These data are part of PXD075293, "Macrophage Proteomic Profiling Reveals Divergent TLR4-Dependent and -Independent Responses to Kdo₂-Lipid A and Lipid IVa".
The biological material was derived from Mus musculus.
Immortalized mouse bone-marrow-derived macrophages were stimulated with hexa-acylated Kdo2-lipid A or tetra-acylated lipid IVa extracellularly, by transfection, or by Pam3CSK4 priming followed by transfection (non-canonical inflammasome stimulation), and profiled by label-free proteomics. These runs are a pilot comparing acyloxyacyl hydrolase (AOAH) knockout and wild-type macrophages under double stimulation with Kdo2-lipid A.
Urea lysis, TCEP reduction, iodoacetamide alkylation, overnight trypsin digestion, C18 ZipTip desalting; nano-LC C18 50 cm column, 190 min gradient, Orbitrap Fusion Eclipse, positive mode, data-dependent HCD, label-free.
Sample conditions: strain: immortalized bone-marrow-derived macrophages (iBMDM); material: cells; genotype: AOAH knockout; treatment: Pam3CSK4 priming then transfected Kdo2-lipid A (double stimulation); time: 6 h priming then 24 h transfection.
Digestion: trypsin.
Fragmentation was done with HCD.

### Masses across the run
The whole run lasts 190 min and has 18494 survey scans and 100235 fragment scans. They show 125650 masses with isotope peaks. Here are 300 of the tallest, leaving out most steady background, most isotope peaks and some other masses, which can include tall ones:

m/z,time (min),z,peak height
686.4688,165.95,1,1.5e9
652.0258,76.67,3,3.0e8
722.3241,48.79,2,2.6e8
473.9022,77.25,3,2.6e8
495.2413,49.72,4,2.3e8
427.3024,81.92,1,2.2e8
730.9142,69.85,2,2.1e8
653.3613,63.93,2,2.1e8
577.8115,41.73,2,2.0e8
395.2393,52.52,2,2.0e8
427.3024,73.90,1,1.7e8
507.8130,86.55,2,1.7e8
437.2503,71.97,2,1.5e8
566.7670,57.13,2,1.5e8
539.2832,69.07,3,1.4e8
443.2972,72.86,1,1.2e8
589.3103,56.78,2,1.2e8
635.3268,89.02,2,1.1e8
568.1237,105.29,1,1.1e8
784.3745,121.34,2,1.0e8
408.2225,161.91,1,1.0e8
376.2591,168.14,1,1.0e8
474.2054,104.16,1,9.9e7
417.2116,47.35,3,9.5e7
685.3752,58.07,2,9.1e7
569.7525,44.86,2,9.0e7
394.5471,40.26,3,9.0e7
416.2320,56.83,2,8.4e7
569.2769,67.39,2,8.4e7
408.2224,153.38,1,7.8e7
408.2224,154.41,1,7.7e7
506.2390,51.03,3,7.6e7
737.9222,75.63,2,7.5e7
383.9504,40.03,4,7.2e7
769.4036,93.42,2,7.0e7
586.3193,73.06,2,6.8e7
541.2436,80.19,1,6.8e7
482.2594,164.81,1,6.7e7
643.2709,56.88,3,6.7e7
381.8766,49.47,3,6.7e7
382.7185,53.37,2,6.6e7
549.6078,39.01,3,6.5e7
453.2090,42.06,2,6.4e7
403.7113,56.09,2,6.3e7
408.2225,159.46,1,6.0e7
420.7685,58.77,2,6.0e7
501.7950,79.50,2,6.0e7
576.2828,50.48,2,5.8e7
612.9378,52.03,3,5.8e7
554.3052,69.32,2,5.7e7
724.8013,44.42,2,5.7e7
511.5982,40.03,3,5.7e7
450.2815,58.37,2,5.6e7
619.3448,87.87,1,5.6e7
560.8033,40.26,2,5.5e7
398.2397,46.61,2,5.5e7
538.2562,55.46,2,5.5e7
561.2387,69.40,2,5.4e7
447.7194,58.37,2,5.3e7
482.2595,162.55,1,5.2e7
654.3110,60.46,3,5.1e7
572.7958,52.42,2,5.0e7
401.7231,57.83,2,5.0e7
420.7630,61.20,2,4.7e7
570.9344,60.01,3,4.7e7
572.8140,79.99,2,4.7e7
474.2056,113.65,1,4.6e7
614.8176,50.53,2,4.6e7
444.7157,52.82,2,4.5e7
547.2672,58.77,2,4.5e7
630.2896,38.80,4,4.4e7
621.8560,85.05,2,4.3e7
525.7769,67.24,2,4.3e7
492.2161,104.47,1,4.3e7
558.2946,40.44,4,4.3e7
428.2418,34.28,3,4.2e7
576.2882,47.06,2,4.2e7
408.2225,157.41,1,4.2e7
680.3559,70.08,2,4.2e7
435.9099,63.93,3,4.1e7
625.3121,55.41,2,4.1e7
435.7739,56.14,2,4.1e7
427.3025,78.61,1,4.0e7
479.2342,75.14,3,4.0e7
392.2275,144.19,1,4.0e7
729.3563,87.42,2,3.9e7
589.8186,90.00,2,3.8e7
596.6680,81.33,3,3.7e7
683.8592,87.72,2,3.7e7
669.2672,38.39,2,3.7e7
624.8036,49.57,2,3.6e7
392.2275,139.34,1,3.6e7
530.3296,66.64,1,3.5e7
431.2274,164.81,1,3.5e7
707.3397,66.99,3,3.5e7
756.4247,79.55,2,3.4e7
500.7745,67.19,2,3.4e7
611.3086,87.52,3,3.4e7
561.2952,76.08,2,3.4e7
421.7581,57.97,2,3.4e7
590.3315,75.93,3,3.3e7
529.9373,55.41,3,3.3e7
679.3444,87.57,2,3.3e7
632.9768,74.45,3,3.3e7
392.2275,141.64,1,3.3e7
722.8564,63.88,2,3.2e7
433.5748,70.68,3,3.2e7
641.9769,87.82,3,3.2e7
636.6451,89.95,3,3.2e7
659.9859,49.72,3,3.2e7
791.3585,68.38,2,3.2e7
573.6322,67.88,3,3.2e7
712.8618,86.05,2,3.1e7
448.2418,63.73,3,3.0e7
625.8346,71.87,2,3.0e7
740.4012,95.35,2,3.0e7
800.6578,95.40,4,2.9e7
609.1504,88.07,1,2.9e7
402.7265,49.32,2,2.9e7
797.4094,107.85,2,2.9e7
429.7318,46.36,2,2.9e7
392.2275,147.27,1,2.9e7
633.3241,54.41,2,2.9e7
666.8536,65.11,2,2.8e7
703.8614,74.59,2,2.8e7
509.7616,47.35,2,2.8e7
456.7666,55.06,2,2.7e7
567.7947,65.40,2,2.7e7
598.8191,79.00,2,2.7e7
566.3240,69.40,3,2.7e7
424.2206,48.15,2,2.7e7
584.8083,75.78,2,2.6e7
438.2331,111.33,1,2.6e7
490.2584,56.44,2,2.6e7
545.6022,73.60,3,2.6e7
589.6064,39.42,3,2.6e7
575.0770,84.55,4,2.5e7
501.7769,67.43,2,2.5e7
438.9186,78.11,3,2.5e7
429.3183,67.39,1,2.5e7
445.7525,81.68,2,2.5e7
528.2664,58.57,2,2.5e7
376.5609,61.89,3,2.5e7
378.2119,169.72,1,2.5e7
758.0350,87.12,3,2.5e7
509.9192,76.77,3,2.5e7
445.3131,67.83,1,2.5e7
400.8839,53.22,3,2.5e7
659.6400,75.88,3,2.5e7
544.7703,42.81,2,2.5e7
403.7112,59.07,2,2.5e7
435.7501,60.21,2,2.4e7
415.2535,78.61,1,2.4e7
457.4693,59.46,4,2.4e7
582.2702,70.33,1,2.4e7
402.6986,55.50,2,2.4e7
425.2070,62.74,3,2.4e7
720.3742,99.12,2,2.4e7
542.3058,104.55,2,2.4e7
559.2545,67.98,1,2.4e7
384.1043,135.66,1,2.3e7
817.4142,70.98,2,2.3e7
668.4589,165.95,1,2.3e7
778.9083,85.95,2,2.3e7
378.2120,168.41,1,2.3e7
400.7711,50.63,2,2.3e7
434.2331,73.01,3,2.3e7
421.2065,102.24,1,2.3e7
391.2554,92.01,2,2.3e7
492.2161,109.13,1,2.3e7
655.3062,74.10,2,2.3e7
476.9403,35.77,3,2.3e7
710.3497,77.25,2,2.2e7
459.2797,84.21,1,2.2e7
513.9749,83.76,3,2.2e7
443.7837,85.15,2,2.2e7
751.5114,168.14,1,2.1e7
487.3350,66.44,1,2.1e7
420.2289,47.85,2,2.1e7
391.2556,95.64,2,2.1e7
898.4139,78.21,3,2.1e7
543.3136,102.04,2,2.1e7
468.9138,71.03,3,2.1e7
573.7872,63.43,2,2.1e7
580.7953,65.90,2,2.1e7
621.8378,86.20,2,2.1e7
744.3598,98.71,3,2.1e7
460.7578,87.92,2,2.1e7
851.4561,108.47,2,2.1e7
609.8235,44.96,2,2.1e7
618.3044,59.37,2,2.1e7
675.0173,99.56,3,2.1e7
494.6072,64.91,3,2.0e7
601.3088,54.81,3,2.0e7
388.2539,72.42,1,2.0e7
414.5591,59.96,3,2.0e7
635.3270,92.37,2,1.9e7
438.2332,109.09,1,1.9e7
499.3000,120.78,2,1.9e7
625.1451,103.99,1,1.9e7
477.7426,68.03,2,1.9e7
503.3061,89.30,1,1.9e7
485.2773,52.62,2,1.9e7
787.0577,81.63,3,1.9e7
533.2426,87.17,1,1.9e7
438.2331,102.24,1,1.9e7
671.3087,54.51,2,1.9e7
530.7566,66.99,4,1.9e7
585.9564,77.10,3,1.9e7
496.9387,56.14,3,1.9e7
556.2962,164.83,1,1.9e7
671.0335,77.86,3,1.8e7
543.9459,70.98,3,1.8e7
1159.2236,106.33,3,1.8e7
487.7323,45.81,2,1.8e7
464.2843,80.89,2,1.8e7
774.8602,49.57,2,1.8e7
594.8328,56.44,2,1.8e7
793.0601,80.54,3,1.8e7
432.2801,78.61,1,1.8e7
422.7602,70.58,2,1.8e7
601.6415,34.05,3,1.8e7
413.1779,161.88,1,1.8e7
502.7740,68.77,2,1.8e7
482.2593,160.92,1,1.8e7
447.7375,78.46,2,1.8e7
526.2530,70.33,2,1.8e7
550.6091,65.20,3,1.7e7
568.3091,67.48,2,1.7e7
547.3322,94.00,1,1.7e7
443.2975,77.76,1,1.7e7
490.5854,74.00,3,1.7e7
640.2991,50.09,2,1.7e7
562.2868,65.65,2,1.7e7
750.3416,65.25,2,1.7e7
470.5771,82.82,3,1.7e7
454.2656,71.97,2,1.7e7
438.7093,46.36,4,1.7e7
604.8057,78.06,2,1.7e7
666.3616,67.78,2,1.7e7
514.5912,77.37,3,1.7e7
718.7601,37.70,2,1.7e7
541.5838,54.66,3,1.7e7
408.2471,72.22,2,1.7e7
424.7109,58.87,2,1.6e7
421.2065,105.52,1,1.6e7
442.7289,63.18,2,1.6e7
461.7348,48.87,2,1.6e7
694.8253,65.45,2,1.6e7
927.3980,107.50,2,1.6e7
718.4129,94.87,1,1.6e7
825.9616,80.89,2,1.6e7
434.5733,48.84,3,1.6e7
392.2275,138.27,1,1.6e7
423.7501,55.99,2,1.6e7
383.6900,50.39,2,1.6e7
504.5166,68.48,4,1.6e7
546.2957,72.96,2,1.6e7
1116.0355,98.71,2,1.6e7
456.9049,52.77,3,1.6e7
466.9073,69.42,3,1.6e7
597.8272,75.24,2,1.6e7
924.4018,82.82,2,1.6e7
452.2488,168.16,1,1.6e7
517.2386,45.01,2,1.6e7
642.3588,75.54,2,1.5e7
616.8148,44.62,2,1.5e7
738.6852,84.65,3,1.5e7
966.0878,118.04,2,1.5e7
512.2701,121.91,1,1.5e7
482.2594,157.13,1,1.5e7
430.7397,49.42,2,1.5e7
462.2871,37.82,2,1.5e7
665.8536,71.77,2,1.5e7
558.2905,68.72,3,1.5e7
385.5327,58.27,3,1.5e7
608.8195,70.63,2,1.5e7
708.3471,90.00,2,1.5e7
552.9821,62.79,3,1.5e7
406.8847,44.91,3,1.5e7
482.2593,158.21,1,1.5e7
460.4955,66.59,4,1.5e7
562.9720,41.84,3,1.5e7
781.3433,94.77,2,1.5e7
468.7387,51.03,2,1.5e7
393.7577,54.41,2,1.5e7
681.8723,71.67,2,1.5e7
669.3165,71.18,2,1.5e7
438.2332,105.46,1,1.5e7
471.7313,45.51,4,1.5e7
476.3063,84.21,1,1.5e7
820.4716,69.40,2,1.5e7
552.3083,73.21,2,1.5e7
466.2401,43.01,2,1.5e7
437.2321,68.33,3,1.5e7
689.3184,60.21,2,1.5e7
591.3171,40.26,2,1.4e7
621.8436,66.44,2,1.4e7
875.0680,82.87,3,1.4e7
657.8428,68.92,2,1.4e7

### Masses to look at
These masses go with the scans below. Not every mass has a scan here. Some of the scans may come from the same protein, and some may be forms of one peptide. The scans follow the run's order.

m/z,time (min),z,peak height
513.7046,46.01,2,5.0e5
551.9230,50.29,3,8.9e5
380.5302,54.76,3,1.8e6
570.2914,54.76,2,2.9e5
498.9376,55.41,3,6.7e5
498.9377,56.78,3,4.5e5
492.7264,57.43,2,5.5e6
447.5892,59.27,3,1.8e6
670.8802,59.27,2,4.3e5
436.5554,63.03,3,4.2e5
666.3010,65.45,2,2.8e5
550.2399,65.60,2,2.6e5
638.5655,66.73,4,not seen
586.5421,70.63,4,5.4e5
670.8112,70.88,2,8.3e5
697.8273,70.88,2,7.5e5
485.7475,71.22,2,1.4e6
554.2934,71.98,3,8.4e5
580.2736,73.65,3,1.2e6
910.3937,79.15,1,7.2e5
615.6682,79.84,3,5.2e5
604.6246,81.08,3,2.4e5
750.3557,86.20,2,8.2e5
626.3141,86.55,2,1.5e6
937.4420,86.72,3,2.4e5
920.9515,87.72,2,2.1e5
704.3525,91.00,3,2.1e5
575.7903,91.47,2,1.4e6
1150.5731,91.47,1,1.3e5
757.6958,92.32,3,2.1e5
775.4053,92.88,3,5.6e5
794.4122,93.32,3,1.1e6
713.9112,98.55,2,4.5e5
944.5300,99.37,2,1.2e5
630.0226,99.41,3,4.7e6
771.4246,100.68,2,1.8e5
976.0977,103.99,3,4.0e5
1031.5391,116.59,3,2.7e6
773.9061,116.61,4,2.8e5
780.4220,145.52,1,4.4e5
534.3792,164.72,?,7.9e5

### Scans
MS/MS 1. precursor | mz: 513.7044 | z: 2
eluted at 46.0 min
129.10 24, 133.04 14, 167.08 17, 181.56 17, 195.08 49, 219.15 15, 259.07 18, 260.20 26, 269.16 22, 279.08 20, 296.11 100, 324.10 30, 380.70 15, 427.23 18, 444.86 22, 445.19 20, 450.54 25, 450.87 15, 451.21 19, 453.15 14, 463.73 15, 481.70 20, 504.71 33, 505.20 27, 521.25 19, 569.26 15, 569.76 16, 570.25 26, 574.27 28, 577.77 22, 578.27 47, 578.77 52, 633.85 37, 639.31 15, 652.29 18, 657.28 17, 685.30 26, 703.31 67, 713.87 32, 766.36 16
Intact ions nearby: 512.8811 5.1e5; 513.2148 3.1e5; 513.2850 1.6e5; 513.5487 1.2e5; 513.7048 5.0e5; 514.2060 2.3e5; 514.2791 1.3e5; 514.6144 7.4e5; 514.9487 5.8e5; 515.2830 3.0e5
Possible sequences:
1. C(+57.02)YEM(+15.99)ASHL	0.98
Source protein: Profilin-1 (Pfn1, P62962)
Peak annotations: 269.16 is y2 | 427.23 is y4 | 574.27 is y5 | 703.31 is y6 | 324.10 is b2 | 453.15 is b3 | 639.31 is y6-CH4SO | 685.30 is y6-H2O | 133.04 is a1 | 296.11 is a2 | 481.70 is precursor-CH4SO^2+

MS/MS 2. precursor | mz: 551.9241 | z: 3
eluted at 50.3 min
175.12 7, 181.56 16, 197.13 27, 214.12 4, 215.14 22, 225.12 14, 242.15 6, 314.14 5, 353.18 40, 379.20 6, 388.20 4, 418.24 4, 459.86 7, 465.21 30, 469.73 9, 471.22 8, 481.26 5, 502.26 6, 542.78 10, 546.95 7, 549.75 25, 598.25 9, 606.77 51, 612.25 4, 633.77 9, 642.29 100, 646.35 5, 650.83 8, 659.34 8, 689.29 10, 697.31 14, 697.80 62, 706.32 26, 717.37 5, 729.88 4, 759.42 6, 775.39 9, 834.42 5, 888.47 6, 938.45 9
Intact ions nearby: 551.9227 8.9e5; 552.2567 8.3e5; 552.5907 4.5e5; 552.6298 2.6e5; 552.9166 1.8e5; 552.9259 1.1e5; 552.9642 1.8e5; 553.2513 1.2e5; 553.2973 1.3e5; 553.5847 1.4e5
Possible sequences:
1. ELQANC(+57.02)YEEVKDR	0.99
Source protein: Cofilin-1 (Cfl1, P18760)
Peak annotations: 175.12 is y1 | 418.24 is y3 | 646.35 is y5 | 775.39 is y6 | 388.20 is y6^2+ | 938.45 is y7 | 469.73 is y7^2+ | 549.75 is y8^2+ | 606.77 is y9^2+ | 642.29 is y10^2+ | 706.32 is y11^2+ | 471.22 is y11^3+ | 379.20 is y6-H2O^2+ | 598.25 is y9-NH3^2+ | 633.77 is y10-NH3^2+ | 697.31 is y11-H2O^2+ | 697.80 is y11-NH3^2+ | 225.12 is b2-H2O | 353.18 is b3-H2O | 215.14 is a2 | 242.15 is internal LQ | 314.14 is internal QAN

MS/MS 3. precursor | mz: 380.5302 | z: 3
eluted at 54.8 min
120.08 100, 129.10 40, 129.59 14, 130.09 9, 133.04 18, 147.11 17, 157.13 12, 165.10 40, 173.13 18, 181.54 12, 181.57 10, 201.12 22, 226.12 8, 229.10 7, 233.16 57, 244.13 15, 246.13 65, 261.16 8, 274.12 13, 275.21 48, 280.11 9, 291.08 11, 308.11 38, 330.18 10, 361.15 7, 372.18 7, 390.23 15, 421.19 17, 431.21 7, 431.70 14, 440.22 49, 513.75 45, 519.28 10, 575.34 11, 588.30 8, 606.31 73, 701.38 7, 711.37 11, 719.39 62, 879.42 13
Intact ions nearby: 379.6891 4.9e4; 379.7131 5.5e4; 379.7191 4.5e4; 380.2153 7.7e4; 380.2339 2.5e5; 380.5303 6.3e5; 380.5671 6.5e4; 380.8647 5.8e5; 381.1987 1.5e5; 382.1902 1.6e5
Possible sequences:
1. LFC(+57.02)LSEDKK	0.99
Source protein: Cofilin-1 (Cfl1, P18760)
Peak annotations: 147.11 is y1 | 275.21 is y2 | 390.23 is y3 | 519.28 is y4 | 606.31 is y5 | 719.39 is y6 | 879.42 is y7 | 440.22 is y7^2+ | 513.75 is y8^2+ | 261.16 is b2 | 421.19 is b3 | 129.10 is y1-H2O | 130.09 is y1-NH3 | 129.59 is y2-NH3^2+ | 588.30 is y5-H2O | 701.38 is y6-H2O | 431.21 is y7-H2O^2+ | 431.70 is y7-NH3^2+ | 233.16 is a2 | 173.13 is internal LS-CO | 201.12 is internal LS | 244.13 is internal DK | 246.13 is internal C(+57.02)L-CO | 274.12 is internal C(+57.02)L | 280.11 is internal FC(+57.02)-CO | 308.11 is internal FC(+57.02) | 361.15 is internal C(+57.02)LS | 120.08 is imm(F) | 133.04 is imm(C(cam))

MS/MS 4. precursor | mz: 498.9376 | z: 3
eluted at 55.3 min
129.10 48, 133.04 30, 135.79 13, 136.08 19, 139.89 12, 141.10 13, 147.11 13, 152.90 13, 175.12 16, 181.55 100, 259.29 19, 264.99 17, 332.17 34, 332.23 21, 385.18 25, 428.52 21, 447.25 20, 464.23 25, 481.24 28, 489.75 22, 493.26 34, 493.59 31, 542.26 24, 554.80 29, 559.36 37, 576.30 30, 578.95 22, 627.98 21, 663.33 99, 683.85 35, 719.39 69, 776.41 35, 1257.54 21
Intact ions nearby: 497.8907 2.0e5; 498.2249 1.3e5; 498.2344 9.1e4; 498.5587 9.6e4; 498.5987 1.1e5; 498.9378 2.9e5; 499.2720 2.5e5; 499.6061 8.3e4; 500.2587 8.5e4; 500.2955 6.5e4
Possible sequences:
1. KAVLFC(+57.02)LSEDK(+57.02)K	0.70
2. anything else	0.30
Source protein: Cofilin-1 (Cfl1, P18760), if the peptide is right
Peak annotations: 147.11 is y1 | 332.23 is y2 | 447.25 is y3 | 576.30 is y4 | 663.33 is y5 | 332.17 is y5^2+ | 776.41 is y6 | 542.26 is y8^2+ | 683.85 is y11^2+ | 559.36 is b5 | 719.39 is b6 | 129.10 is y1-H2O | 141.10 is b3-H2O^2+ | 493.26 is precursor-NH3^3+ | 133.04 is imm(C(cam))

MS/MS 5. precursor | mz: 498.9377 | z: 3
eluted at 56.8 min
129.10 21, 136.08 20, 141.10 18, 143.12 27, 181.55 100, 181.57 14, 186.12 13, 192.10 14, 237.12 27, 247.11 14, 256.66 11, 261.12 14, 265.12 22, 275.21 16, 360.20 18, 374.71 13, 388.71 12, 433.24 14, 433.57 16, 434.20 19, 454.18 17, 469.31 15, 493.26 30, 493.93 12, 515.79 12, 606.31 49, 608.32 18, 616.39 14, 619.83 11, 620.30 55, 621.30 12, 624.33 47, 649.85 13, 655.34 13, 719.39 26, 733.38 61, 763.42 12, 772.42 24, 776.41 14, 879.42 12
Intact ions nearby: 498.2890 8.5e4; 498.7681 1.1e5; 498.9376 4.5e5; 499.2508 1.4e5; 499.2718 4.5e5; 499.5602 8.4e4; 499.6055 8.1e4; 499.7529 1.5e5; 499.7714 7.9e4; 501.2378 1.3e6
Against scan 3, this peptide measures about 355.22 Da heavier. Shared peaks include that scan's y2, y5, y6 and y7. Moved by the same mass: scan 3's b2 to 616.39 (b5 here), b3 to 776.41 (b6 here).
Possible sequences:
1. K(+57.02)AVLFC(+57.02)LSEDKK	0.80
2. (+57.02)-KAVLFC(+57.02)LSEDKK	0.10
The peaks do not settle the modification site.
Source protein: Cofilin-1 (Cfl1, P18760)
Peak annotations under the best match: 275.21 is y2 | 606.31 is y5 | 719.39 is y6 | 360.20 is y6^2+ | 879.42 is y7 | 619.83 is y10^2+ | 655.34 is y11^2+ | 469.31 is b4 | 616.39 is b5 | 776.41 is b6 | 388.71 is b6^2+ | 129.10 is y1-H2O | 493.26 is precursor-NH3^3+

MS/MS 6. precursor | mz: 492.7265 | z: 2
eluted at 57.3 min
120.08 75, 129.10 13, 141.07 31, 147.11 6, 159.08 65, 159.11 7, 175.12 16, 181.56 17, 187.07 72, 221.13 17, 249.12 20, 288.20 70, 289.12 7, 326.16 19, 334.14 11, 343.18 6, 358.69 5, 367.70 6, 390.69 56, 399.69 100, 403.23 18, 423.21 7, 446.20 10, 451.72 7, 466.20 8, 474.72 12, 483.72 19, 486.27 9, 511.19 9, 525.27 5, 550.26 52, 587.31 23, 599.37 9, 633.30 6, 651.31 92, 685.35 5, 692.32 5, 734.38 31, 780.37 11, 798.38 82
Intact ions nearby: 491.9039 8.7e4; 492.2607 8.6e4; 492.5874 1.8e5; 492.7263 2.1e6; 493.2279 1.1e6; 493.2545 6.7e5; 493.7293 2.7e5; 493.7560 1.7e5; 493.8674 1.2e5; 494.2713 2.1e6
Possible sequences:
1. GEFTM(+15.99)DLR	0.99
Source protein: Profilin-1 (Pfn1, P62962)
Peak annotations: 175.12 is y1 | 288.20 is y2 | 403.23 is y3 | 550.26 is y4 | 651.31 is y5 | 326.16 is y5^2+ | 798.38 is y6 | 399.69 is y6^2+ | 187.07 is b2 | 334.14 is b3 | 486.27 is y4-CH4SO | 587.31 is y5-CH4SO | 633.30 is y5-H2O | 734.38 is y6-CH4SO | 780.37 is y6-H2O | 367.70 is y6-CH4SO^2+ | 390.69 is y6-H2O^2+ | 159.08 is a2 | 483.72 is precursor-H2O^2+ | 221.13 is internal FT-CO | 249.12 is internal FT | 511.19 is internal FTM(+15.99)D | 120.08 is imm(F)

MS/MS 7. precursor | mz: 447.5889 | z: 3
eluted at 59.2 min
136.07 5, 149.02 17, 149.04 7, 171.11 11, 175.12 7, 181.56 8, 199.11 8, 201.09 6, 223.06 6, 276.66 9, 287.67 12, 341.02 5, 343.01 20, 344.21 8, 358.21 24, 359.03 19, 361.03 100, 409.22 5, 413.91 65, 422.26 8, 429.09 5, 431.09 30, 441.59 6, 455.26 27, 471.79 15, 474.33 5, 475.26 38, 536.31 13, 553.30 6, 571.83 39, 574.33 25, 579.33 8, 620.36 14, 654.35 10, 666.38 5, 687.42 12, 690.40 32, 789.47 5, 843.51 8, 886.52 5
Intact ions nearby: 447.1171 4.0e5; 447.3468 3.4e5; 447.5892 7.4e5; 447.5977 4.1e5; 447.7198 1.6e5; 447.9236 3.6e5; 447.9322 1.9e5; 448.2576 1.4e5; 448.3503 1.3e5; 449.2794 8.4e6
Possible sequences:
1. TPAEVGVLVGKDR	0.99
Source protein: Profilin-1 (Pfn1, P62962)
Peak annotations: 175.12 is y1 | 475.26 is y4 | 574.33 is y5 | 287.67 is y5^2+ | 687.42 is y6 | 344.21 is y6^2+ | 843.51 is y8 | 422.26 is y8^2+ | 471.79 is y9^2+ | 536.31 is y10^2+ | 571.83 is y11^2+ | 620.36 is y12^2+ | 413.91 is y12^3+ | 199.11 is b2 | 654.35 is b7 | 171.11 is a2 | 441.59 is precursor-H2O^3+

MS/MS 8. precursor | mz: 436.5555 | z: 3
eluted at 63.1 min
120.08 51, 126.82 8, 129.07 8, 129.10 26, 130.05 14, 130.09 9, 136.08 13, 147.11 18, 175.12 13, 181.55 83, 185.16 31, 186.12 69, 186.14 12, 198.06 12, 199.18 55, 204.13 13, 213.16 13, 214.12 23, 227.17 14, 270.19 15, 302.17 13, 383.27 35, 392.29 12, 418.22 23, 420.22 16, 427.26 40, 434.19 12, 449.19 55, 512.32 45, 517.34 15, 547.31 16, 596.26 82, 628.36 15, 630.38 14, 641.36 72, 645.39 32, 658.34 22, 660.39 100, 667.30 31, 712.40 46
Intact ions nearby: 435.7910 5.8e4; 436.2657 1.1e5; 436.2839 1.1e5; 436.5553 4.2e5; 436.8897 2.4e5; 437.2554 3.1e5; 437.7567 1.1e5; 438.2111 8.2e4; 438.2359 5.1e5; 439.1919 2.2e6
Possible sequences:
1. RLLEEAFNC(+57.02)R	0.99
Source protein: Thimet oligopeptidase (Thop1, Q8C1A5)
Peak annotations: 175.12 is y1 | 449.19 is y3 | 596.26 is y4 | 667.30 is y5 | 270.19 is b2 | 383.27 is b3 | 512.32 is b4 | 641.36 is b5 | 712.40 is b6 | 120.08 is imm(F)

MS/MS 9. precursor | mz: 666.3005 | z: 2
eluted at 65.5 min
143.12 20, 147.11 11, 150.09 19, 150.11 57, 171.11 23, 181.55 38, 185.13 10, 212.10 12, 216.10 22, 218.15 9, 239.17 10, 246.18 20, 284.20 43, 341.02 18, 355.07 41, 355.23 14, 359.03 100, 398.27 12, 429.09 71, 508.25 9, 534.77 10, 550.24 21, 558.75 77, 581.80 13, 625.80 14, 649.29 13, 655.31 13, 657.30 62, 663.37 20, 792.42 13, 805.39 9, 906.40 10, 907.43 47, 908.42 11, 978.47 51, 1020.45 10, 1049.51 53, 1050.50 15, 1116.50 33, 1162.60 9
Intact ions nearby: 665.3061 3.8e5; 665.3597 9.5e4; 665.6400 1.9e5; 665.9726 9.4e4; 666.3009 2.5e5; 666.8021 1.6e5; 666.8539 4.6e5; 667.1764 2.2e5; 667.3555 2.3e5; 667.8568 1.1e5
Possible sequences:
1. QSPNSYFM(+15.99)DVK	0.99
Source protein: Small ribosomal subunit protein eS27 (Rps27, Q6ZWU9) (or a close relative)
Peak annotations: 147.11 is y1 | 246.18 is y2 | 655.31 is y5 | 1116.50 is y9 | 558.75 is y9^2+ | 216.10 is b2 | 550.24 is y9-NH3^2+ | 657.30 is precursor-H2O^2+

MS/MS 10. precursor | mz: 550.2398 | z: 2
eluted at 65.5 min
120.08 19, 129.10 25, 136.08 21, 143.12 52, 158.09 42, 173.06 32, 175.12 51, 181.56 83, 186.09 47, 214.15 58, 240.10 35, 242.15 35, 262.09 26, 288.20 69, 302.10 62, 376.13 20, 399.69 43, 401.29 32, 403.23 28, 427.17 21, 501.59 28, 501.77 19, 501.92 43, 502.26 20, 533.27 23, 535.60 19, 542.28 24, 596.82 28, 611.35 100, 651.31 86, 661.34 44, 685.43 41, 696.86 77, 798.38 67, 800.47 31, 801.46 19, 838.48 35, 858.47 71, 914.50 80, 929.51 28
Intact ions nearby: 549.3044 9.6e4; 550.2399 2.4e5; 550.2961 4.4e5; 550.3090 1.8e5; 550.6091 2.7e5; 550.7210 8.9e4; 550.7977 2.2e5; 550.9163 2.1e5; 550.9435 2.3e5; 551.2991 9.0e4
Compared with scan 6, the neutral mass is about 115.03 Da heavier. The peaks in common include that scan's y1, y2, y3, y5, y6 and y6^2+. Shifted by that mass: scan 6's b2 to 302.10 (b3 here).
Possible sequences:
1. DGEFTM(+15.99)DLR	0.99
Source protein: Profilin-1 (Pfn1, P62962)
Peak annotations: 175.12 is y1 | 288.20 is y2 | 403.23 is y3 | 651.31 is y5 | 798.38 is y6 | 399.69 is y6^2+ | 173.06 is b2 | 302.10 is b3 | 158.09 is y1-NH3 | 120.08 is imm(F)

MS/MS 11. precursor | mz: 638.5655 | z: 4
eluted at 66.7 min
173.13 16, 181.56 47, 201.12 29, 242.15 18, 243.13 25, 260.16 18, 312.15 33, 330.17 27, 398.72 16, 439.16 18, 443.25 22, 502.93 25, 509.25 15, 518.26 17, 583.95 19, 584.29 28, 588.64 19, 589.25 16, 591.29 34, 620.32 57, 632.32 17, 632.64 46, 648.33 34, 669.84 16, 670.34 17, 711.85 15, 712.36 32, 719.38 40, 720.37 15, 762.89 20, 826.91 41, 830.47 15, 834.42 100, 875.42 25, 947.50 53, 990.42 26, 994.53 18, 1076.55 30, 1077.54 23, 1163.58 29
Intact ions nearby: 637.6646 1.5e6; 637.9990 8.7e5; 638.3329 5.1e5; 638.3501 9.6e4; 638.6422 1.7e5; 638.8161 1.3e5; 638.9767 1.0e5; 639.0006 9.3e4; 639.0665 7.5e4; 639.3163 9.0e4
Possible sequences:
1. M(+15.99)KPPAAC(+57.02)AGDVVDAASPASTVNHLR	0.60
2. anything else	0.40
Source protein: Thimet oligopeptidase (Thop1, Q8C1A5), if the peptide is right
Peak annotations: 994.53 is y9 | 669.84 is y13^2+ | 719.38 is y14^2+
Apparently also in the isolation window: LSEIDVSTEGVK, 2+, precursor 638.84. Ions: 201.12 is b2 | 330.17 is b3 | 443.25 is b4 | 620.32 is y6 | 834.42 is y8 | 947.50 is y9 | 1076.55 is y10 | 1163.58 is y11

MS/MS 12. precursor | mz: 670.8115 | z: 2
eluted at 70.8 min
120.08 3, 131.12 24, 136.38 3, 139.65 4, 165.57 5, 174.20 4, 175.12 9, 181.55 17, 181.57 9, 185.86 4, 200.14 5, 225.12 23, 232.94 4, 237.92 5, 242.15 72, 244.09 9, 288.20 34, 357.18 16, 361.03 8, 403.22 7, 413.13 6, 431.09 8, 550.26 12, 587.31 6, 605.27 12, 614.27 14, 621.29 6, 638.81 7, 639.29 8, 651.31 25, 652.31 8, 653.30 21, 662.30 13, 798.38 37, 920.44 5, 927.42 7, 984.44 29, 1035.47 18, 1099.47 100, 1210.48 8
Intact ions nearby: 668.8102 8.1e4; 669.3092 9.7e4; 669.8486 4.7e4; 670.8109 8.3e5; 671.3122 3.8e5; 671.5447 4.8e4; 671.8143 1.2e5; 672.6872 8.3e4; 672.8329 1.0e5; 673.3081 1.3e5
Relative to scan 10, the neutral mass is about 241.14 Da heavier. Recurring here: that scan's y1, y2, y3, y5 and y6.
Possible sequences:
1. LQDGEFTM(+15.99)DLR	0.99
Source protein: Profilin-1 (Pfn1, P62962)
Peak annotations: 175.12 is y1 | 288.20 is y2 | 403.22 is y3 | 550.26 is y4 | 651.31 is y5 | 798.38 is y6 | 927.42 is y7 | 984.44 is y8 | 1099.47 is y9 | 614.27 is y10^2+ | 242.15 is b2 | 357.18 is b3 | 920.44 is y8-CH4SO | 1035.47 is y9-CH4SO | 1210.48 is y10-NH3 | 605.27 is y10-H2O^2+ | 225.12 is b2-NH3 | 638.81 is precursor-CH4SO^2+ | 662.30 is precursor-NH3^2+ | 244.09 is internal QD | 120.08 is imm(F)

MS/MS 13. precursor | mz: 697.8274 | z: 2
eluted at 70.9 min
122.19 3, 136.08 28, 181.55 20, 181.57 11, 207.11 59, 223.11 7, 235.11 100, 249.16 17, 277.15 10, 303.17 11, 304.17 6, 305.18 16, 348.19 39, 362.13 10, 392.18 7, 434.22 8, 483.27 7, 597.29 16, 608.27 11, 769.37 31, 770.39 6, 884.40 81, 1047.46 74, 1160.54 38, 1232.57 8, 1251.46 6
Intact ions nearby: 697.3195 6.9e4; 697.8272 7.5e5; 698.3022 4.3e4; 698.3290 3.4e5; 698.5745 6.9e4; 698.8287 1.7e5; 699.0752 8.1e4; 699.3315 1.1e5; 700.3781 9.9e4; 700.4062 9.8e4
Possible sequences:
1. YALYDATYETK(+57.02)	0.50
2. YALYDATYE(+57.02)TK	0.10
3. anything else	0.40
The peaks do not settle the modification site.
Source protein: Cofilin-1 (Cfl1, P18760) (or a close relative), if the peptide is right
Peak annotations under the best match: 305.18 is y2 | 434.22 is y3 | 597.29 is y4 | 769.37 is y6 | 884.40 is y7 | 1047.46 is y8 | 1160.54 is y9 | 235.11 is b2 | 348.19 is b3 | 608.27 is b5-H2O | 207.11 is a2 | 249.16 is internal LY-CO | 277.15 is internal LY | 392.18 is internal LYD | 136.08 is imm(Y)

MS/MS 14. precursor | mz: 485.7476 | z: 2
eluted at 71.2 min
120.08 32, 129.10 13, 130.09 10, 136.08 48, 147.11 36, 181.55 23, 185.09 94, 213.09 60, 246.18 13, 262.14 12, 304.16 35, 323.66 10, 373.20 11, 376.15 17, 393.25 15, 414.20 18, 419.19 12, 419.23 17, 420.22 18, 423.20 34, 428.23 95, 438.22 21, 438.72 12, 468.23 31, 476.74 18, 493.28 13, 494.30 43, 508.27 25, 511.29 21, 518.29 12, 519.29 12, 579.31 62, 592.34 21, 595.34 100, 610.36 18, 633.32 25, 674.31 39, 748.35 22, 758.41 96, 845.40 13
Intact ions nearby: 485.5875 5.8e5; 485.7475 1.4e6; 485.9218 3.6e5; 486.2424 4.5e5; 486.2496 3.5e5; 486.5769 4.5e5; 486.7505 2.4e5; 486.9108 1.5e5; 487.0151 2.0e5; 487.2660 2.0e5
Possible sequences:
1. DPYTTFVK	0.99
Source protein: Cofilin-1 (Cfl1, P18760)
Peak annotations: 147.11 is y1 | 246.18 is y2 | 393.25 is y3 | 494.30 is y4 | 595.34 is y5 | 758.41 is y6 | 428.23 is y7^2+ | 213.09 is b2 | 376.15 is b3 | 129.10 is y1-H2O | 130.09 is y1-NH3 | 419.23 is y7-H2O^2+ | 185.09 is a2 | 476.74 is precursor-H2O^2+ | 120.08 is imm(F) | 136.08 is imm(Y)

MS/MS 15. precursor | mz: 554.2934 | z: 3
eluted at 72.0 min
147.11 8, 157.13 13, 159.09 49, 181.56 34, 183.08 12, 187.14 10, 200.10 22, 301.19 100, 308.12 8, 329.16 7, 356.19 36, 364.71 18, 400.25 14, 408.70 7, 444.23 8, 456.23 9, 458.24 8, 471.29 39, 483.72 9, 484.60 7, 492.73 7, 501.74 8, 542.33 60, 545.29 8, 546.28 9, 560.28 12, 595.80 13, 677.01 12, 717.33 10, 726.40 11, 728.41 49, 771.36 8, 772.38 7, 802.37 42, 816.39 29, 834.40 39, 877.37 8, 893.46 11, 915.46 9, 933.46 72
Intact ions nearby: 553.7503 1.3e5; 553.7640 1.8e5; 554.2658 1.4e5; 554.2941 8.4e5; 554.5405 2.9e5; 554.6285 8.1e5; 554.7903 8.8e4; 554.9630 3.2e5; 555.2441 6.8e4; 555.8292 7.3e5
Possible sequences:
1. VGYKDSPSVWAAVPGK	0.90
Source protein: Profilin-1 (Pfn1, P62962)
Peak annotations: 147.11 is y1 | 301.19 is y3 | 400.25 is y4 | 471.29 is y5 | 542.33 is y6 | 728.41 is y7 | 364.71 is y7^2+ | 834.40 is b8 | 933.46 is b9 | 560.28 is b10^2+ | 595.80 is b11^2+ | 356.19 is y7-NH3^2+ | 816.39 is b8-H2O | 408.70 is b8-H2O^2+ | 915.46 is b9-H2O | 458.24 is b9-H2O^2+ | 329.16 is internal WAA | 159.09 is imm(W)

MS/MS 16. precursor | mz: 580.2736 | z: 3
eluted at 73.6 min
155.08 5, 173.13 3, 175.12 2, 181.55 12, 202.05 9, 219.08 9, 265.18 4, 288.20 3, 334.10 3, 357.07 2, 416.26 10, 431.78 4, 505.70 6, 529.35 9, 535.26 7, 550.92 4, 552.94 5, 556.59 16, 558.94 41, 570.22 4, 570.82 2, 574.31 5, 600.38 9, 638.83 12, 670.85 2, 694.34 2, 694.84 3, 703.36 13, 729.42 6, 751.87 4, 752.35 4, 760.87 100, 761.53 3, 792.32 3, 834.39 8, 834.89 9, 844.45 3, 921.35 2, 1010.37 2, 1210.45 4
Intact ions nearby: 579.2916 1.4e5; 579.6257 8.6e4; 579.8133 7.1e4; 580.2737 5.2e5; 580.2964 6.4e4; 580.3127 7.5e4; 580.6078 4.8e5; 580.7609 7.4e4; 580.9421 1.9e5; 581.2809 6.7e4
Possible sequences:
1. AM(+15.99)DEERFDEAIQLR	0.99
Source protein: ATP-dependent 6-phosphofructokinase, liver type (Pfkl, P12382)
Peak annotations: 175.12 is y1 | 288.20 is y2 | 416.26 is y3 | 529.35 is y4 | 265.18 is y4^2+ | 600.38 is y5 | 729.42 is y6 | 844.45 is y7 | 574.31 is y9^2+ | 638.83 is y10^2+ | 703.36 is y11^2+ | 760.87 is y12^2+ | 834.39 is y13^2+ | 556.59 is y13^3+ | 219.08 is b2 | 334.10 is b3 | 505.70 is b8^2+ | 570.22 is b9^2+ | 1210.45 is b10 | 694.34 is y11-H2O^2+ | 694.84 is y11-NH3^2+ | 751.87 is y12-H2O^2+ | 752.35 is y12-NH3^2+ | 155.08 is b2-CH4SO | 558.94 is precursor-CH4SO^3+ | 834.89 is y13^2+ isotope

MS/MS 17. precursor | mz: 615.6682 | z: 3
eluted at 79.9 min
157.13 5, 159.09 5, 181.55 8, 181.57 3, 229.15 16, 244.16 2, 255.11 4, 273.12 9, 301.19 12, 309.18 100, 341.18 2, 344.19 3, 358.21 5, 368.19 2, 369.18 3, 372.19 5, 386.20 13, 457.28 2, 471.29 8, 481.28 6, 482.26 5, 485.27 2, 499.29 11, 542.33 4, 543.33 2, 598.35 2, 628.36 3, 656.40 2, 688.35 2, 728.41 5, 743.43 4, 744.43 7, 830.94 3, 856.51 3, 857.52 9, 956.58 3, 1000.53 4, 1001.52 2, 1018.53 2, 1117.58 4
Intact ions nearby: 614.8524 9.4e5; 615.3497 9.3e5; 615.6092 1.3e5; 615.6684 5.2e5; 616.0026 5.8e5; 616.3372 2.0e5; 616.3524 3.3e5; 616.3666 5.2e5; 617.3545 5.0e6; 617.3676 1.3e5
Against scan 15, this peptide measures about 184.12 Da heavier. The peaks in common include scan 15's y3, y5, y6 and y7. Moved by the same mass: that scan's b8 to 1018.53 (b10 here), b9 to 1117.58 (b11 here).
Possible sequences:
1. AIVGYKDSPSVWAAVPGK	0.90
Source protein: Profilin-1 (Pfn1, P62962)
Peak annotations: 301.19 is y3 | 471.29 is y5 | 542.33 is y6 | 728.41 is y7 | 830.94 is y16^2+ | 1018.53 is b10 | 1117.58 is b11 | 157.13 is a2 | 159.09 is imm(W)

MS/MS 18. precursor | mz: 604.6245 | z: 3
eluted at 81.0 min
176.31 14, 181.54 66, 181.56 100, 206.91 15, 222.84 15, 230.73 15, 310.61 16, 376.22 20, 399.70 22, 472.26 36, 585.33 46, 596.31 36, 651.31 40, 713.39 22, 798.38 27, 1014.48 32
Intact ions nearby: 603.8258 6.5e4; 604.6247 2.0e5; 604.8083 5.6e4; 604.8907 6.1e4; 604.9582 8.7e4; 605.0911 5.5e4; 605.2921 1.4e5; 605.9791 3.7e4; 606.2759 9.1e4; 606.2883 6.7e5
Relative to scan 12, this peptide measures about 471.24 Da heavier. Recurring here: scan 12's y5 and y6. Shifted by that mass: that scan's b2 to 713.39 (b6 here).
Possible sequences:
1. RDSLLQDGEFTM(+15.99)DLR	0.90
Source protein: Profilin-1 (Pfn1, P62962)
Peak annotations: 651.31 is y5 | 798.38 is y6 | 399.70 is y6^2+ | 472.26 is b4 | 585.33 is b5 | 713.39 is b6 | 1014.48 is b9

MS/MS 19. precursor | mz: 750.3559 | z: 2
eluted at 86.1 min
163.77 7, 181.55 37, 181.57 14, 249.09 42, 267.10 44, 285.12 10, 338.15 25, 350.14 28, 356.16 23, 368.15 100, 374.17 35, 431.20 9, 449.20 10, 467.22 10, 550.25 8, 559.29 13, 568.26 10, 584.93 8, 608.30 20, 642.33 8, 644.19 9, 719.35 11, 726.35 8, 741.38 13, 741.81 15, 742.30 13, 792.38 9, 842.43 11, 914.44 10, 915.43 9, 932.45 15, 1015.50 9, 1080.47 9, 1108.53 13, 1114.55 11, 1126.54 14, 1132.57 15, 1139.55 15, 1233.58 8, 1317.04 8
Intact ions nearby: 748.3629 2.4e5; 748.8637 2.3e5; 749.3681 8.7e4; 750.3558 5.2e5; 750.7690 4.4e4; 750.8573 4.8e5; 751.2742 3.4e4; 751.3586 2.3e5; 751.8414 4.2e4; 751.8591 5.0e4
Possible sequences:
1. STGGAPTFNVTVTM(+15.99)T	0.90
Source protein: Profilin-1 (Pfn1, P62962)
Peak annotations: 267.10 is y2 | 368.15 is y3 | 467.22 is y4 | 568.26 is y5 | 1126.54 is y10 | 374.17 is b5 | 932.45 is b10 | 1132.57 is b12 | 249.09 is y2-H2O | 350.14 is y3-H2O | 449.20 is y4-H2O | 1108.53 is y10-H2O | 285.12 is b4-H2O | 356.16 is b5-H2O | 914.44 is b10-H2O | 915.43 is b10-NH3 | 1114.55 is b12-H2O | 559.29 is internal PTFNV

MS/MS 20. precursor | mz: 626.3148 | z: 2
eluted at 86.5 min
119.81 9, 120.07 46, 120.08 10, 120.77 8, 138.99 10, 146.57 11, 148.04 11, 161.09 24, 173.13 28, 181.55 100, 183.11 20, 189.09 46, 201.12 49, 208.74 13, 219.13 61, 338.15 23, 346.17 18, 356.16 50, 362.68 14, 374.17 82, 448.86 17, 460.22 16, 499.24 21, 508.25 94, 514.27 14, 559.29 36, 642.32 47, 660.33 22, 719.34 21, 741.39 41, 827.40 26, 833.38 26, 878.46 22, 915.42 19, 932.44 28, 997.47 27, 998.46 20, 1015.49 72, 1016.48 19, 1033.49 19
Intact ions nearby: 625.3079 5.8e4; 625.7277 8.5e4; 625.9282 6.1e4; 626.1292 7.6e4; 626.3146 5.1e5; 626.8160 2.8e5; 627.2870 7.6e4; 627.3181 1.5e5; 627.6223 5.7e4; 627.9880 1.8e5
Against scan 19, this peptide measures about 248.08 Da lighter. Shared peaks include scan 19's b5 and b10. Moved by the same mass: scan 19's y3 to 120.07 (y1 here), y4 to 219.13 (y2 here), y10 to 878.46 (y8 here).
Possible sequences:
1. STGGAPTFNVTVT	0.99
Source protein: Profilin-1 (Pfn1, P62962)
Peak annotations: 120.07 is y1 | 219.13 is y2 | 878.46 is y8 | 189.09 is b2 | 374.17 is b5 | 719.34 is b8 | 833.38 is b9 | 932.44 is b10 | 1033.49 is b11 | 201.12 is y2-H2O | 356.16 is b5-H2O | 915.42 is b10-NH3 | 1015.49 is b11-H2O | 1016.48 is b11-NH3 | 161.09 is a2 | 346.17 is a5 | 460.22 is internal PTFN | 559.29 is internal PTFNV | 660.33 is internal PTFNVT | 120.08 is imm(F)

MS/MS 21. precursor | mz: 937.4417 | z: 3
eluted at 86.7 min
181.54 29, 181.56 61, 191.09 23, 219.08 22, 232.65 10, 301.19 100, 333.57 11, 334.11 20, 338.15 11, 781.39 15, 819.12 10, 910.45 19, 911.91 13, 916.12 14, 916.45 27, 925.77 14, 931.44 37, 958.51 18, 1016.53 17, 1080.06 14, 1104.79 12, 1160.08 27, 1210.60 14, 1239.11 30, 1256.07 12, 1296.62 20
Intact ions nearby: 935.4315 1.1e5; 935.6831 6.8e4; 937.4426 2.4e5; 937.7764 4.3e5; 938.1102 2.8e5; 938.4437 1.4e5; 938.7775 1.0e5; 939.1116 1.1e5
Possible sequences:
1. M(+15.99)ADGTC(+57.02)QDAAIVGYKDSPSVWAAVPGK	0.90
Source protein: Profilin-1 (Pfn1, P62962)
Peak annotations: 301.19 is y3 | 958.51 is y19^2+ | 1080.06 is y21^2+ | 1160.08 is y22^2+ | 1210.60 is y23^2+ | 1239.11 is y24^2+ | 1296.62 is y25^2+ | 219.08 is b2 | 334.11 is b3 | 191.09 is a2 | 931.44 is precursor-H2O^3+

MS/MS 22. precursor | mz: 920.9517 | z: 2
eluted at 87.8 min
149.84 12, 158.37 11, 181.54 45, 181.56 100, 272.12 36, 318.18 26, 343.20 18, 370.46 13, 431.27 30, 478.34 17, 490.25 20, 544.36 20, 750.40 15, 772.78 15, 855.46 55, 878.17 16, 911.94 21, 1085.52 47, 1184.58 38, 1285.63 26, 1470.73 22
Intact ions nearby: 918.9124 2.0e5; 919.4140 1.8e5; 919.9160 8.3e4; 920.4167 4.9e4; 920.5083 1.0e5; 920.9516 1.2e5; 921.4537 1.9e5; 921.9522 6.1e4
Possible sequences:
1. VGDVGQTVDDPYTTFVK	0.90
Source protein: Cofilin-1 (Cfl1, P18760)
Peak annotations: 855.46 is y7 | 1085.52 is y9 | 1184.58 is y10 | 1285.63 is y11 | 1470.73 is y13 | 272.12 is b3 | 911.94 is precursor-H2O^2+

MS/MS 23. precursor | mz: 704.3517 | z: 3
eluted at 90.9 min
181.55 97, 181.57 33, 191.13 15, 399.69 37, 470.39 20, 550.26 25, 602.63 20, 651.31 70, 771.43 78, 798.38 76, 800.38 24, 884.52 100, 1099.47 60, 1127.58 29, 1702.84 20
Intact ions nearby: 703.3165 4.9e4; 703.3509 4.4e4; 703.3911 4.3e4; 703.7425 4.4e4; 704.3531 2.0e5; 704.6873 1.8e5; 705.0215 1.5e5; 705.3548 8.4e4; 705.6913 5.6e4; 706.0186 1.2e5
Compared with scan 18, this peptide measures about 299.18 Da heavier. The peaks in common include scan 18's y5, y6 and y6^2+. Moved by the same mass: scan 18's b4 to 771.43 (b7 here), b5 to 884.52 (b8 here).
Possible sequences:
1. SVIRDSLLQDGEFTM(+15.99)DLR	0.90
Source protein: Profilin-1 (Pfn1, P62962)
Peak annotations: 550.26 is y4 | 651.31 is y5 | 798.38 is y6 | 399.69 is y6^2+ | 1099.47 is y9 | 771.43 is b7 | 884.52 is b8

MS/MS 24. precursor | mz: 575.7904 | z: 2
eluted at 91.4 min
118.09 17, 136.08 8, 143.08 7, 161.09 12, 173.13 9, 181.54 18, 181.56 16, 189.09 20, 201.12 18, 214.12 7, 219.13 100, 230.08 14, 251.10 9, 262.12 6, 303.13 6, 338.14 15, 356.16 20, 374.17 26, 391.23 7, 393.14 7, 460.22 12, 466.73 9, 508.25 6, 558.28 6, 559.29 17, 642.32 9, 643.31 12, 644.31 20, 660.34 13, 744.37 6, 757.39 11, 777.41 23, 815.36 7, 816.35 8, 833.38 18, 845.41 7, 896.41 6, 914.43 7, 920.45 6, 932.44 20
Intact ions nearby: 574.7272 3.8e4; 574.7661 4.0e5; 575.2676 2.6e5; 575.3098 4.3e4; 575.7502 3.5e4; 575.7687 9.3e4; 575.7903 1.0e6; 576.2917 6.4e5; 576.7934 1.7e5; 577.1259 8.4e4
Compared with scan 20, this peptide measures about 101.05 Da lighter. Shared peaks include scan 20's b2, b5, b9 and b10. Shifted by that mass: that scan's y2 to 118.09 (y1 here), y8 to 777.41 (y7 here).
Possible sequences:
1. STGGAPTFNVTV	0.99
Source protein: Profilin-1 (Pfn1, P62962)
Peak annotations: 118.09 is y1 | 219.13 is y2 | 777.41 is y7 | 189.09 is b2 | 303.13 is b4 | 374.17 is b5 | 833.38 is b9 | 932.44 is b10 | 201.12 is y2-H2O | 356.16 is b5-H2O | 815.36 is b9-H2O | 816.35 is b9-NH3 | 914.43 is b10-H2O | 161.09 is a2 | 214.12 is internal NV | 262.12 is internal FN | 460.22 is internal PTFN | 559.29 is internal PTFNV | 660.34 is internal PTFNVT

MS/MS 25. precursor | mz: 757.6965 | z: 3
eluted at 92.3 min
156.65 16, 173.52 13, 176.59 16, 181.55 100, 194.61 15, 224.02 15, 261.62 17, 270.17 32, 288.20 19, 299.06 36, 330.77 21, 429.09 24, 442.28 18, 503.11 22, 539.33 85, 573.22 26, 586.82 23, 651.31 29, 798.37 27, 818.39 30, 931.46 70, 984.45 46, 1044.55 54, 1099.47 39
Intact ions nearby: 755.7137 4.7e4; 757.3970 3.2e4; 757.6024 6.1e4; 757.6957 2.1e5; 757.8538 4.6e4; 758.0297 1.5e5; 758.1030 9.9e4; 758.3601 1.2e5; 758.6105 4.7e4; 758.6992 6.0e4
Against scan 23, the neutral mass is about 160.03 Da heavier. Shared peaks include scan 23's y5, y6 and y9. Shifted by that mass: that scan's b7 to 931.46 (b8 here), b8 to 1044.55 (b9 here).
Possible sequences:
1. C(+57.02)SVIRDSLLQDGEFTM(+15.99)DLR	0.90
Source protein: Profilin-1 (Pfn1, P62962)
Peak annotations: 288.20 is y2 | 651.31 is y5 | 798.37 is y6 | 984.45 is y8 | 1099.47 is y9 | 818.39 is b7 | 931.46 is b8 | 1044.55 is b9 | 586.82 is b10^2+

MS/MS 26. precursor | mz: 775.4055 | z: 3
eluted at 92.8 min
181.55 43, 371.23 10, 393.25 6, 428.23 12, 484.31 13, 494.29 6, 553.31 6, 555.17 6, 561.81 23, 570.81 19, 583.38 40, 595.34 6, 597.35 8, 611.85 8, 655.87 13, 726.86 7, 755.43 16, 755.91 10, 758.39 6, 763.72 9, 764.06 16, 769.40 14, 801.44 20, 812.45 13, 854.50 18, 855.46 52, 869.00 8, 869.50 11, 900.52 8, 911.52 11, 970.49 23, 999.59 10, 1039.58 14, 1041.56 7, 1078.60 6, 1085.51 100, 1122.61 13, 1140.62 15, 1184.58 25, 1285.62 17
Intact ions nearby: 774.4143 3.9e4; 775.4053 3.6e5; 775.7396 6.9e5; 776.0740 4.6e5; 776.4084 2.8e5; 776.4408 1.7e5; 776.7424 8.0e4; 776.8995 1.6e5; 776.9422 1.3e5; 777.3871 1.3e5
Relative to scan 22, the neutral mass is about 483.31 Da heavier. Recurring here: scan 22's y7, y9, y10 and y11. Shifted by that mass: scan 22's b3 to 755.43 (b7 here).
Possible sequences:
1. KEILVGDVGQTVDDPYTTFVK	0.99
Source protein: Cofilin-1 (Cfl1, P18760)
Peak annotations: 393.25 is y3 | 494.29 is y4 | 595.34 is y5 | 855.46 is y7 | 428.23 is y7^2+ | 970.49 is y8 | 1085.51 is y9 | 1184.58 is y10 | 1285.62 is y11 | 371.23 is b3 | 484.31 is b4 | 583.38 is b5 | 755.43 is b7 | 854.50 is b8 | 911.52 is b9 | 1039.58 is b10 | 1140.62 is b11 | 570.81 is b11^2+ | 1122.61 is b11-H2O | 561.81 is b11-H2O^2+ | 726.86 is b14-NH3^2+ | 769.40 is precursor-H2O^3+

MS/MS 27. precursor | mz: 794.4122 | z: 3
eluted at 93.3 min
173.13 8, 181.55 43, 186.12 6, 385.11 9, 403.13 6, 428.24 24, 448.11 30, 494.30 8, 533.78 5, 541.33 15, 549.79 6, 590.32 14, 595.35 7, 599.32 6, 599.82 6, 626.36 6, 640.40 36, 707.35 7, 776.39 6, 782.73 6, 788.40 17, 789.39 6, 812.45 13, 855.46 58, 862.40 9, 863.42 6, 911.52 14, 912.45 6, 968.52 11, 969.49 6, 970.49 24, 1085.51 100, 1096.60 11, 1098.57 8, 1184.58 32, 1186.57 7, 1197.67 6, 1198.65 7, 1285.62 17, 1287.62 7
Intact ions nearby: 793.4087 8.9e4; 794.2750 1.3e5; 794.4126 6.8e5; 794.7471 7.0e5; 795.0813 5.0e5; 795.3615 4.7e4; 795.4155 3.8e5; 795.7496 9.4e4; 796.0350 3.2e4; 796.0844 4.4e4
Against scan 26, this peptide measures about 57.02 Da heavier. Shared peaks include that scan's y4, y5, y7, y7^2+, y8, y9, y10 and y11. Moved by the same mass: that scan's b4 to 541.33 (b5 here), b5 to 640.40 (b6 here), b7 to 812.45 (b8 here), b8 to 911.52 (b9 here), b10 to 1096.60 (b11 here).
Possible sequences:
1. GKEILVGDVGQTVDDPYTTFVK	0.99
Source protein: Cofilin-1 (Cfl1, P18760)
Peak annotations: 494.30 is y4 | 595.35 is y5 | 855.46 is y7 | 428.24 is y7^2+ | 970.49 is y8 | 1085.51 is y9 | 1184.58 is y10 | 1285.62 is y11 | 707.35 is y12^2+ | 1098.57 is y20^2+ | 186.12 is b2 | 541.33 is b5 | 640.40 is b6 | 812.45 is b8 | 911.52 is b9 | 1096.60 is b11 | 1197.67 is b12 | 599.32 is b12^2+ | 776.39 is y14-H2O^2+ | 862.40 is y16-H2O^2+ | 912.45 is y17-NH3^2+ | 590.32 is b12-H2O^2+ | 788.40 is precursor-H2O^3+

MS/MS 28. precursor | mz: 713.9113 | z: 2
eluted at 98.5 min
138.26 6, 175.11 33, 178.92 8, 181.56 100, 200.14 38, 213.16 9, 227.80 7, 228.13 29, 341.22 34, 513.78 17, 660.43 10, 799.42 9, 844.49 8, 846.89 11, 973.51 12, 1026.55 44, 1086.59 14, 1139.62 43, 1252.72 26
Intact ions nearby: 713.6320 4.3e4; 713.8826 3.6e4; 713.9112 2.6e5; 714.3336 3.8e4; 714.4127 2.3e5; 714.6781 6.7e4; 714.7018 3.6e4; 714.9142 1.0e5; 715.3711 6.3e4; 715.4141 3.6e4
Possible sequences:
1. NIILEEGKEILVG	0.99
Source protein: Cofilin-1 (Cfl1, P18760)
Peak annotations: 175.11 is y2 | 844.49 is y8 | 973.51 is y9 | 1086.59 is y10 | 228.13 is b2 | 341.22 is b3 | 1026.55 is b9 | 513.78 is b9^2+ | 1139.62 is b10 | 1252.72 is b11 | 200.14 is a2 | 213.16 is internal LV

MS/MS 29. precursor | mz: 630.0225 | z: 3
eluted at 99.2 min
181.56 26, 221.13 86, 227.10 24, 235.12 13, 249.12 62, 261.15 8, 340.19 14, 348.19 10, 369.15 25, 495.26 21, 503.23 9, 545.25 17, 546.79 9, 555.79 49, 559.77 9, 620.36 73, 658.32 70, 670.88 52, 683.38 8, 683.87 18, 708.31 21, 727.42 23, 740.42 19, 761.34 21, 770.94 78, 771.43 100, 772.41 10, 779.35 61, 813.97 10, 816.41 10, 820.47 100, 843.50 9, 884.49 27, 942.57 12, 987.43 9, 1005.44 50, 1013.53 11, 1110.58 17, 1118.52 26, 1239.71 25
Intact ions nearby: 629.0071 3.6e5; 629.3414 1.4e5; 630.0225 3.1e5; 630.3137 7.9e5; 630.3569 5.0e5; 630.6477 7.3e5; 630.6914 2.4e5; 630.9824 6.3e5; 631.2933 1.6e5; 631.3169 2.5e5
Possible sequences:
1. TFVSITPAEVGVLVGKDR	0.90
Source protein: Profilin-1 (Pfn1, P62962)
Peak annotations: 843.50 is y8 | 942.57 is y9 | 1239.71 is y12 | 620.36 is y12^2+ | 670.88 is y13^2+ | 727.42 is y14^2+ | 770.94 is y15^2+ | 820.47 is y16^2+ | 249.12 is b2 | 348.19 is b3 | 221.13 is a2
Apparently also in the isolation window: HPYFYAPELLYYANK, 3+, precursor 630.31. Ions: 235.12 is b2 | 261.15 is y2 | 495.26 is y4 | 545.25 is b4 | 658.32 is y5 | 708.31 is b5 | 779.35 is b6 | 884.49 is y7 | 1005.44 is b8 | 1013.53 is y8 | 1110.58 is y9 | 1118.52 is b9

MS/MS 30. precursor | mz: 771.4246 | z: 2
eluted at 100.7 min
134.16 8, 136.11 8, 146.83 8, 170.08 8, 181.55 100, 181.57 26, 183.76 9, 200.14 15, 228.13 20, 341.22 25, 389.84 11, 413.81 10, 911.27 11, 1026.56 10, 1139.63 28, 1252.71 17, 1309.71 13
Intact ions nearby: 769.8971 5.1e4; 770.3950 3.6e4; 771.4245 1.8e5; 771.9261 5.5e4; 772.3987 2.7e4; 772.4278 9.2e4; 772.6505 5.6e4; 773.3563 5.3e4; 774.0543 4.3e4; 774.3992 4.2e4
Relative to scan 28, the neutral mass is about 115.03 Da heavier. Shared peaks include scan 28's b2, b3, b10 and b11.
Possible sequences:
1. NIILEEGKEILVGD	0.90
Source protein: Cofilin-1 (Cfl1, P18760)
Peak annotations: 228.13 is b2 | 341.22 is b3 | 1139.63 is b10 | 1252.71 is b11 | 200.14 is a2

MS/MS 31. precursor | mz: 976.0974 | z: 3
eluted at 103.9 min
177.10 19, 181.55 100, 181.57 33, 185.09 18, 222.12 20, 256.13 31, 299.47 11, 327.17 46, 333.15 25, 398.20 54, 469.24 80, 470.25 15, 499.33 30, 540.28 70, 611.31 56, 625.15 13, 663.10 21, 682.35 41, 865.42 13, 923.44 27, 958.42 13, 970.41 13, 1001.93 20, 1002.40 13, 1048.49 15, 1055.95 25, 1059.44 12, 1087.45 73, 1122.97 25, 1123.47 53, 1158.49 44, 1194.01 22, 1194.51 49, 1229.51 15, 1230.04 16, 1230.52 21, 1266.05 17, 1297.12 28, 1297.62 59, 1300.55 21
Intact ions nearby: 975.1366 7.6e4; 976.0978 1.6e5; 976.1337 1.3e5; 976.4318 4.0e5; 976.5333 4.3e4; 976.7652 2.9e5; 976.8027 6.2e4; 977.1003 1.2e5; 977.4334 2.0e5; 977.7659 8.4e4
Possible sequences:
1. (+42.01)-AAAAAAAAAAGDSDSWDADTFSM(+15.99)EDPVRK	0.90
Source protein: Eukaryotic translation initiation factor 3 subunit J-A (Eif3j1, Q3UGC7) (or a close relative)
Peak annotations: 499.33 is y4 | 1087.45 is y19^2+ | 1122.97 is y20^2+ | 1158.49 is y21^2+ | 1194.01 is y22^2+ | 1300.55 is y25^2+ | 185.09 is b2 | 256.13 is b3 | 327.17 is b4 | 398.20 is b5 | 469.24 is b6 | 540.28 is b7 | 611.31 is b8 | 682.35 is b9 | 1123.47 is y20^2+ isotope | 1194.51 is y22^2+ isotope

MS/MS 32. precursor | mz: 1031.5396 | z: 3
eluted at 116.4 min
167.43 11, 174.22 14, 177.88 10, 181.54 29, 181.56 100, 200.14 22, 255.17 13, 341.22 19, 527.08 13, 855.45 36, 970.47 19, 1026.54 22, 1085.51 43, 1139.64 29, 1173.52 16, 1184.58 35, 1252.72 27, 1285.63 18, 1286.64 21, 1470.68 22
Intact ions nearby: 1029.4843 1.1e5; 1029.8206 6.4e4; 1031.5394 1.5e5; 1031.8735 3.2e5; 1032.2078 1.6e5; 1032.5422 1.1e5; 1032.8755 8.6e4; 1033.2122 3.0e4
Relative to scan 27, the neutral mass is about 711.38 Da heavier. The peaks in common include that scan's y7, y8, y9, y10 and y11. Moved by the same mass: scan 27's b5 to 1252.72 (b11 here).
Possible sequences:
1. NIILEEGKEILVGDVGQTVDDPYTTFVK	0.90
Source protein: Cofilin-1 (Cfl1, P18760)
Peak annotations: 855.45 is y7 | 970.47 is y8 | 1085.51 is y9 | 1184.58 is y10 | 1285.63 is y11 | 341.22 is b3 | 1026.54 is b9 | 1139.64 is b10 | 1252.72 is b11 | 200.14 is a2 | 1286.64 is y11 isotope

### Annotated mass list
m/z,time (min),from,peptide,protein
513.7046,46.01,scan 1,C(+57.02)YEM(+15.99)ASHL,Pfn1
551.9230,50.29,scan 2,ELQANC(+57.02)YEEVKDR,Cfl1
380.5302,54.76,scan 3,LFC(+57.02)LSEDKK,Cfl1
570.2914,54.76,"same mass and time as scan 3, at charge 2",LFC(+57.02)LSEDKK,Cfl1
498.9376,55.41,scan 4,KAVLFC(+57.02)LSEDK(+57.02)K (uncertain),"Cfl1, if the peptide is right"
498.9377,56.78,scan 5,K(+57.02)AVLFC(+57.02)LSEDKK (site uncertain),Cfl1
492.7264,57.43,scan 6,GEFTM(+15.99)DLR,Pfn1
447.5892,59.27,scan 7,TPAEVGVLVGKDR,Pfn1
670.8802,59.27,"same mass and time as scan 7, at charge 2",TPAEVGVLVGKDR,Pfn1
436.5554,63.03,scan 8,RLLEEAFNC(+57.02)R,Thop1
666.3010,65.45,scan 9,QSPNSYFM(+15.99)DVK,Rps27 (or a close relative)
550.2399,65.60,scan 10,DGEFTM(+15.99)DLR,Pfn1
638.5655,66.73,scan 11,M(+15.99)KPPAAC(+57.02)AGDVVDAASPASTVNHLR (uncertain),"Thop1, if the peptide is right"
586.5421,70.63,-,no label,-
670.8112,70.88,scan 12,LQDGEFTM(+15.99)DLR,Pfn1
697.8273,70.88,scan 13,YALYDATYETK(+57.02) (uncertain),"Cfl1 (or a close relative), if the peptide is right"
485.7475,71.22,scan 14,DPYTTFVK,Cfl1
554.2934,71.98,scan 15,VGYKDSPSVWAAVPGK,Pfn1
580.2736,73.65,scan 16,AM(+15.99)DEERFDEAIQLR,Pfkl
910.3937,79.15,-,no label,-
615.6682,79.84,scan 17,AIVGYKDSPSVWAAVPGK,Pfn1
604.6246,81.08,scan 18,RDSLLQDGEFTM(+15.99)DLR,Pfn1
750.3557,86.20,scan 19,STGGAPTFNVTVTM(+15.99)T,Pfn1
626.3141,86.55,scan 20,STGGAPTFNVTVT,Pfn1
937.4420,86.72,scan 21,M(+15.99)ADGTC(+57.02)QDAAIVGYKDSPSVWAAVPGK,Pfn1
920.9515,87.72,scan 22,VGDVGQTVDDPYTTFVK,Cfl1
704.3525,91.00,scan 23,SVIRDSLLQDGEFTM(+15.99)DLR,Pfn1
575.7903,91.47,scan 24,STGGAPTFNVTV,Pfn1
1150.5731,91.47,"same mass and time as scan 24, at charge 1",STGGAPTFNVTV,Pfn1
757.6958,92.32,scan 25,C(+57.02)SVIRDSLLQDGEFTM(+15.99)DLR,Pfn1
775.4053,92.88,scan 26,KEILVGDVGQTVDDPYTTFVK,Cfl1
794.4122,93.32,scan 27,GKEILVGDVGQTVDDPYTTFVK,Cfl1
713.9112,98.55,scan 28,NIILEEGKEILVG,Cfl1
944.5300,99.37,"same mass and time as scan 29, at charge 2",TFVSITPAEVGVLVGKDR,Pfn1
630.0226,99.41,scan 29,TFVSITPAEVGVLVGKDR,Pfn1
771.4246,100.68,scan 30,NIILEEGKEILVGD,Cfl1
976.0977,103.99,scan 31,(+42.01)-AAAAAAAAAAGDSDSWDADTFSM(+15.99)EDPVRK,Eif3j1 (or a close relative)
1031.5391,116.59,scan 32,NIILEEGKEILVGDVGQTVDDPYTTFVK,Cfl1
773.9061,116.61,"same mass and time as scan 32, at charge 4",NIILEEGKEILVGDVGQTVDDPYTTFVK,Cfl1
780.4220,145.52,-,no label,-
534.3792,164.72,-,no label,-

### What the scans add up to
- Scans 1, 6, 7, 10, 12, 15, 17, 18, 19, 20, 21, 23, 24, 25 and 29: 15 peptides of Profilin-1 (Pfn1, P62962). These scans cover residues 12-56, 71-89, 92-106 and 128-135 of its 140 residues.
- Scans 2, 3, 5, 14, 22, 26, 27, 28, 30 and 32: 10 peptides of Cofilin-1 (Cfl1, P18760). These scans cover residues 34-73 and 134-146 of its 166 residues. Scans 4 and 13 may belong here too.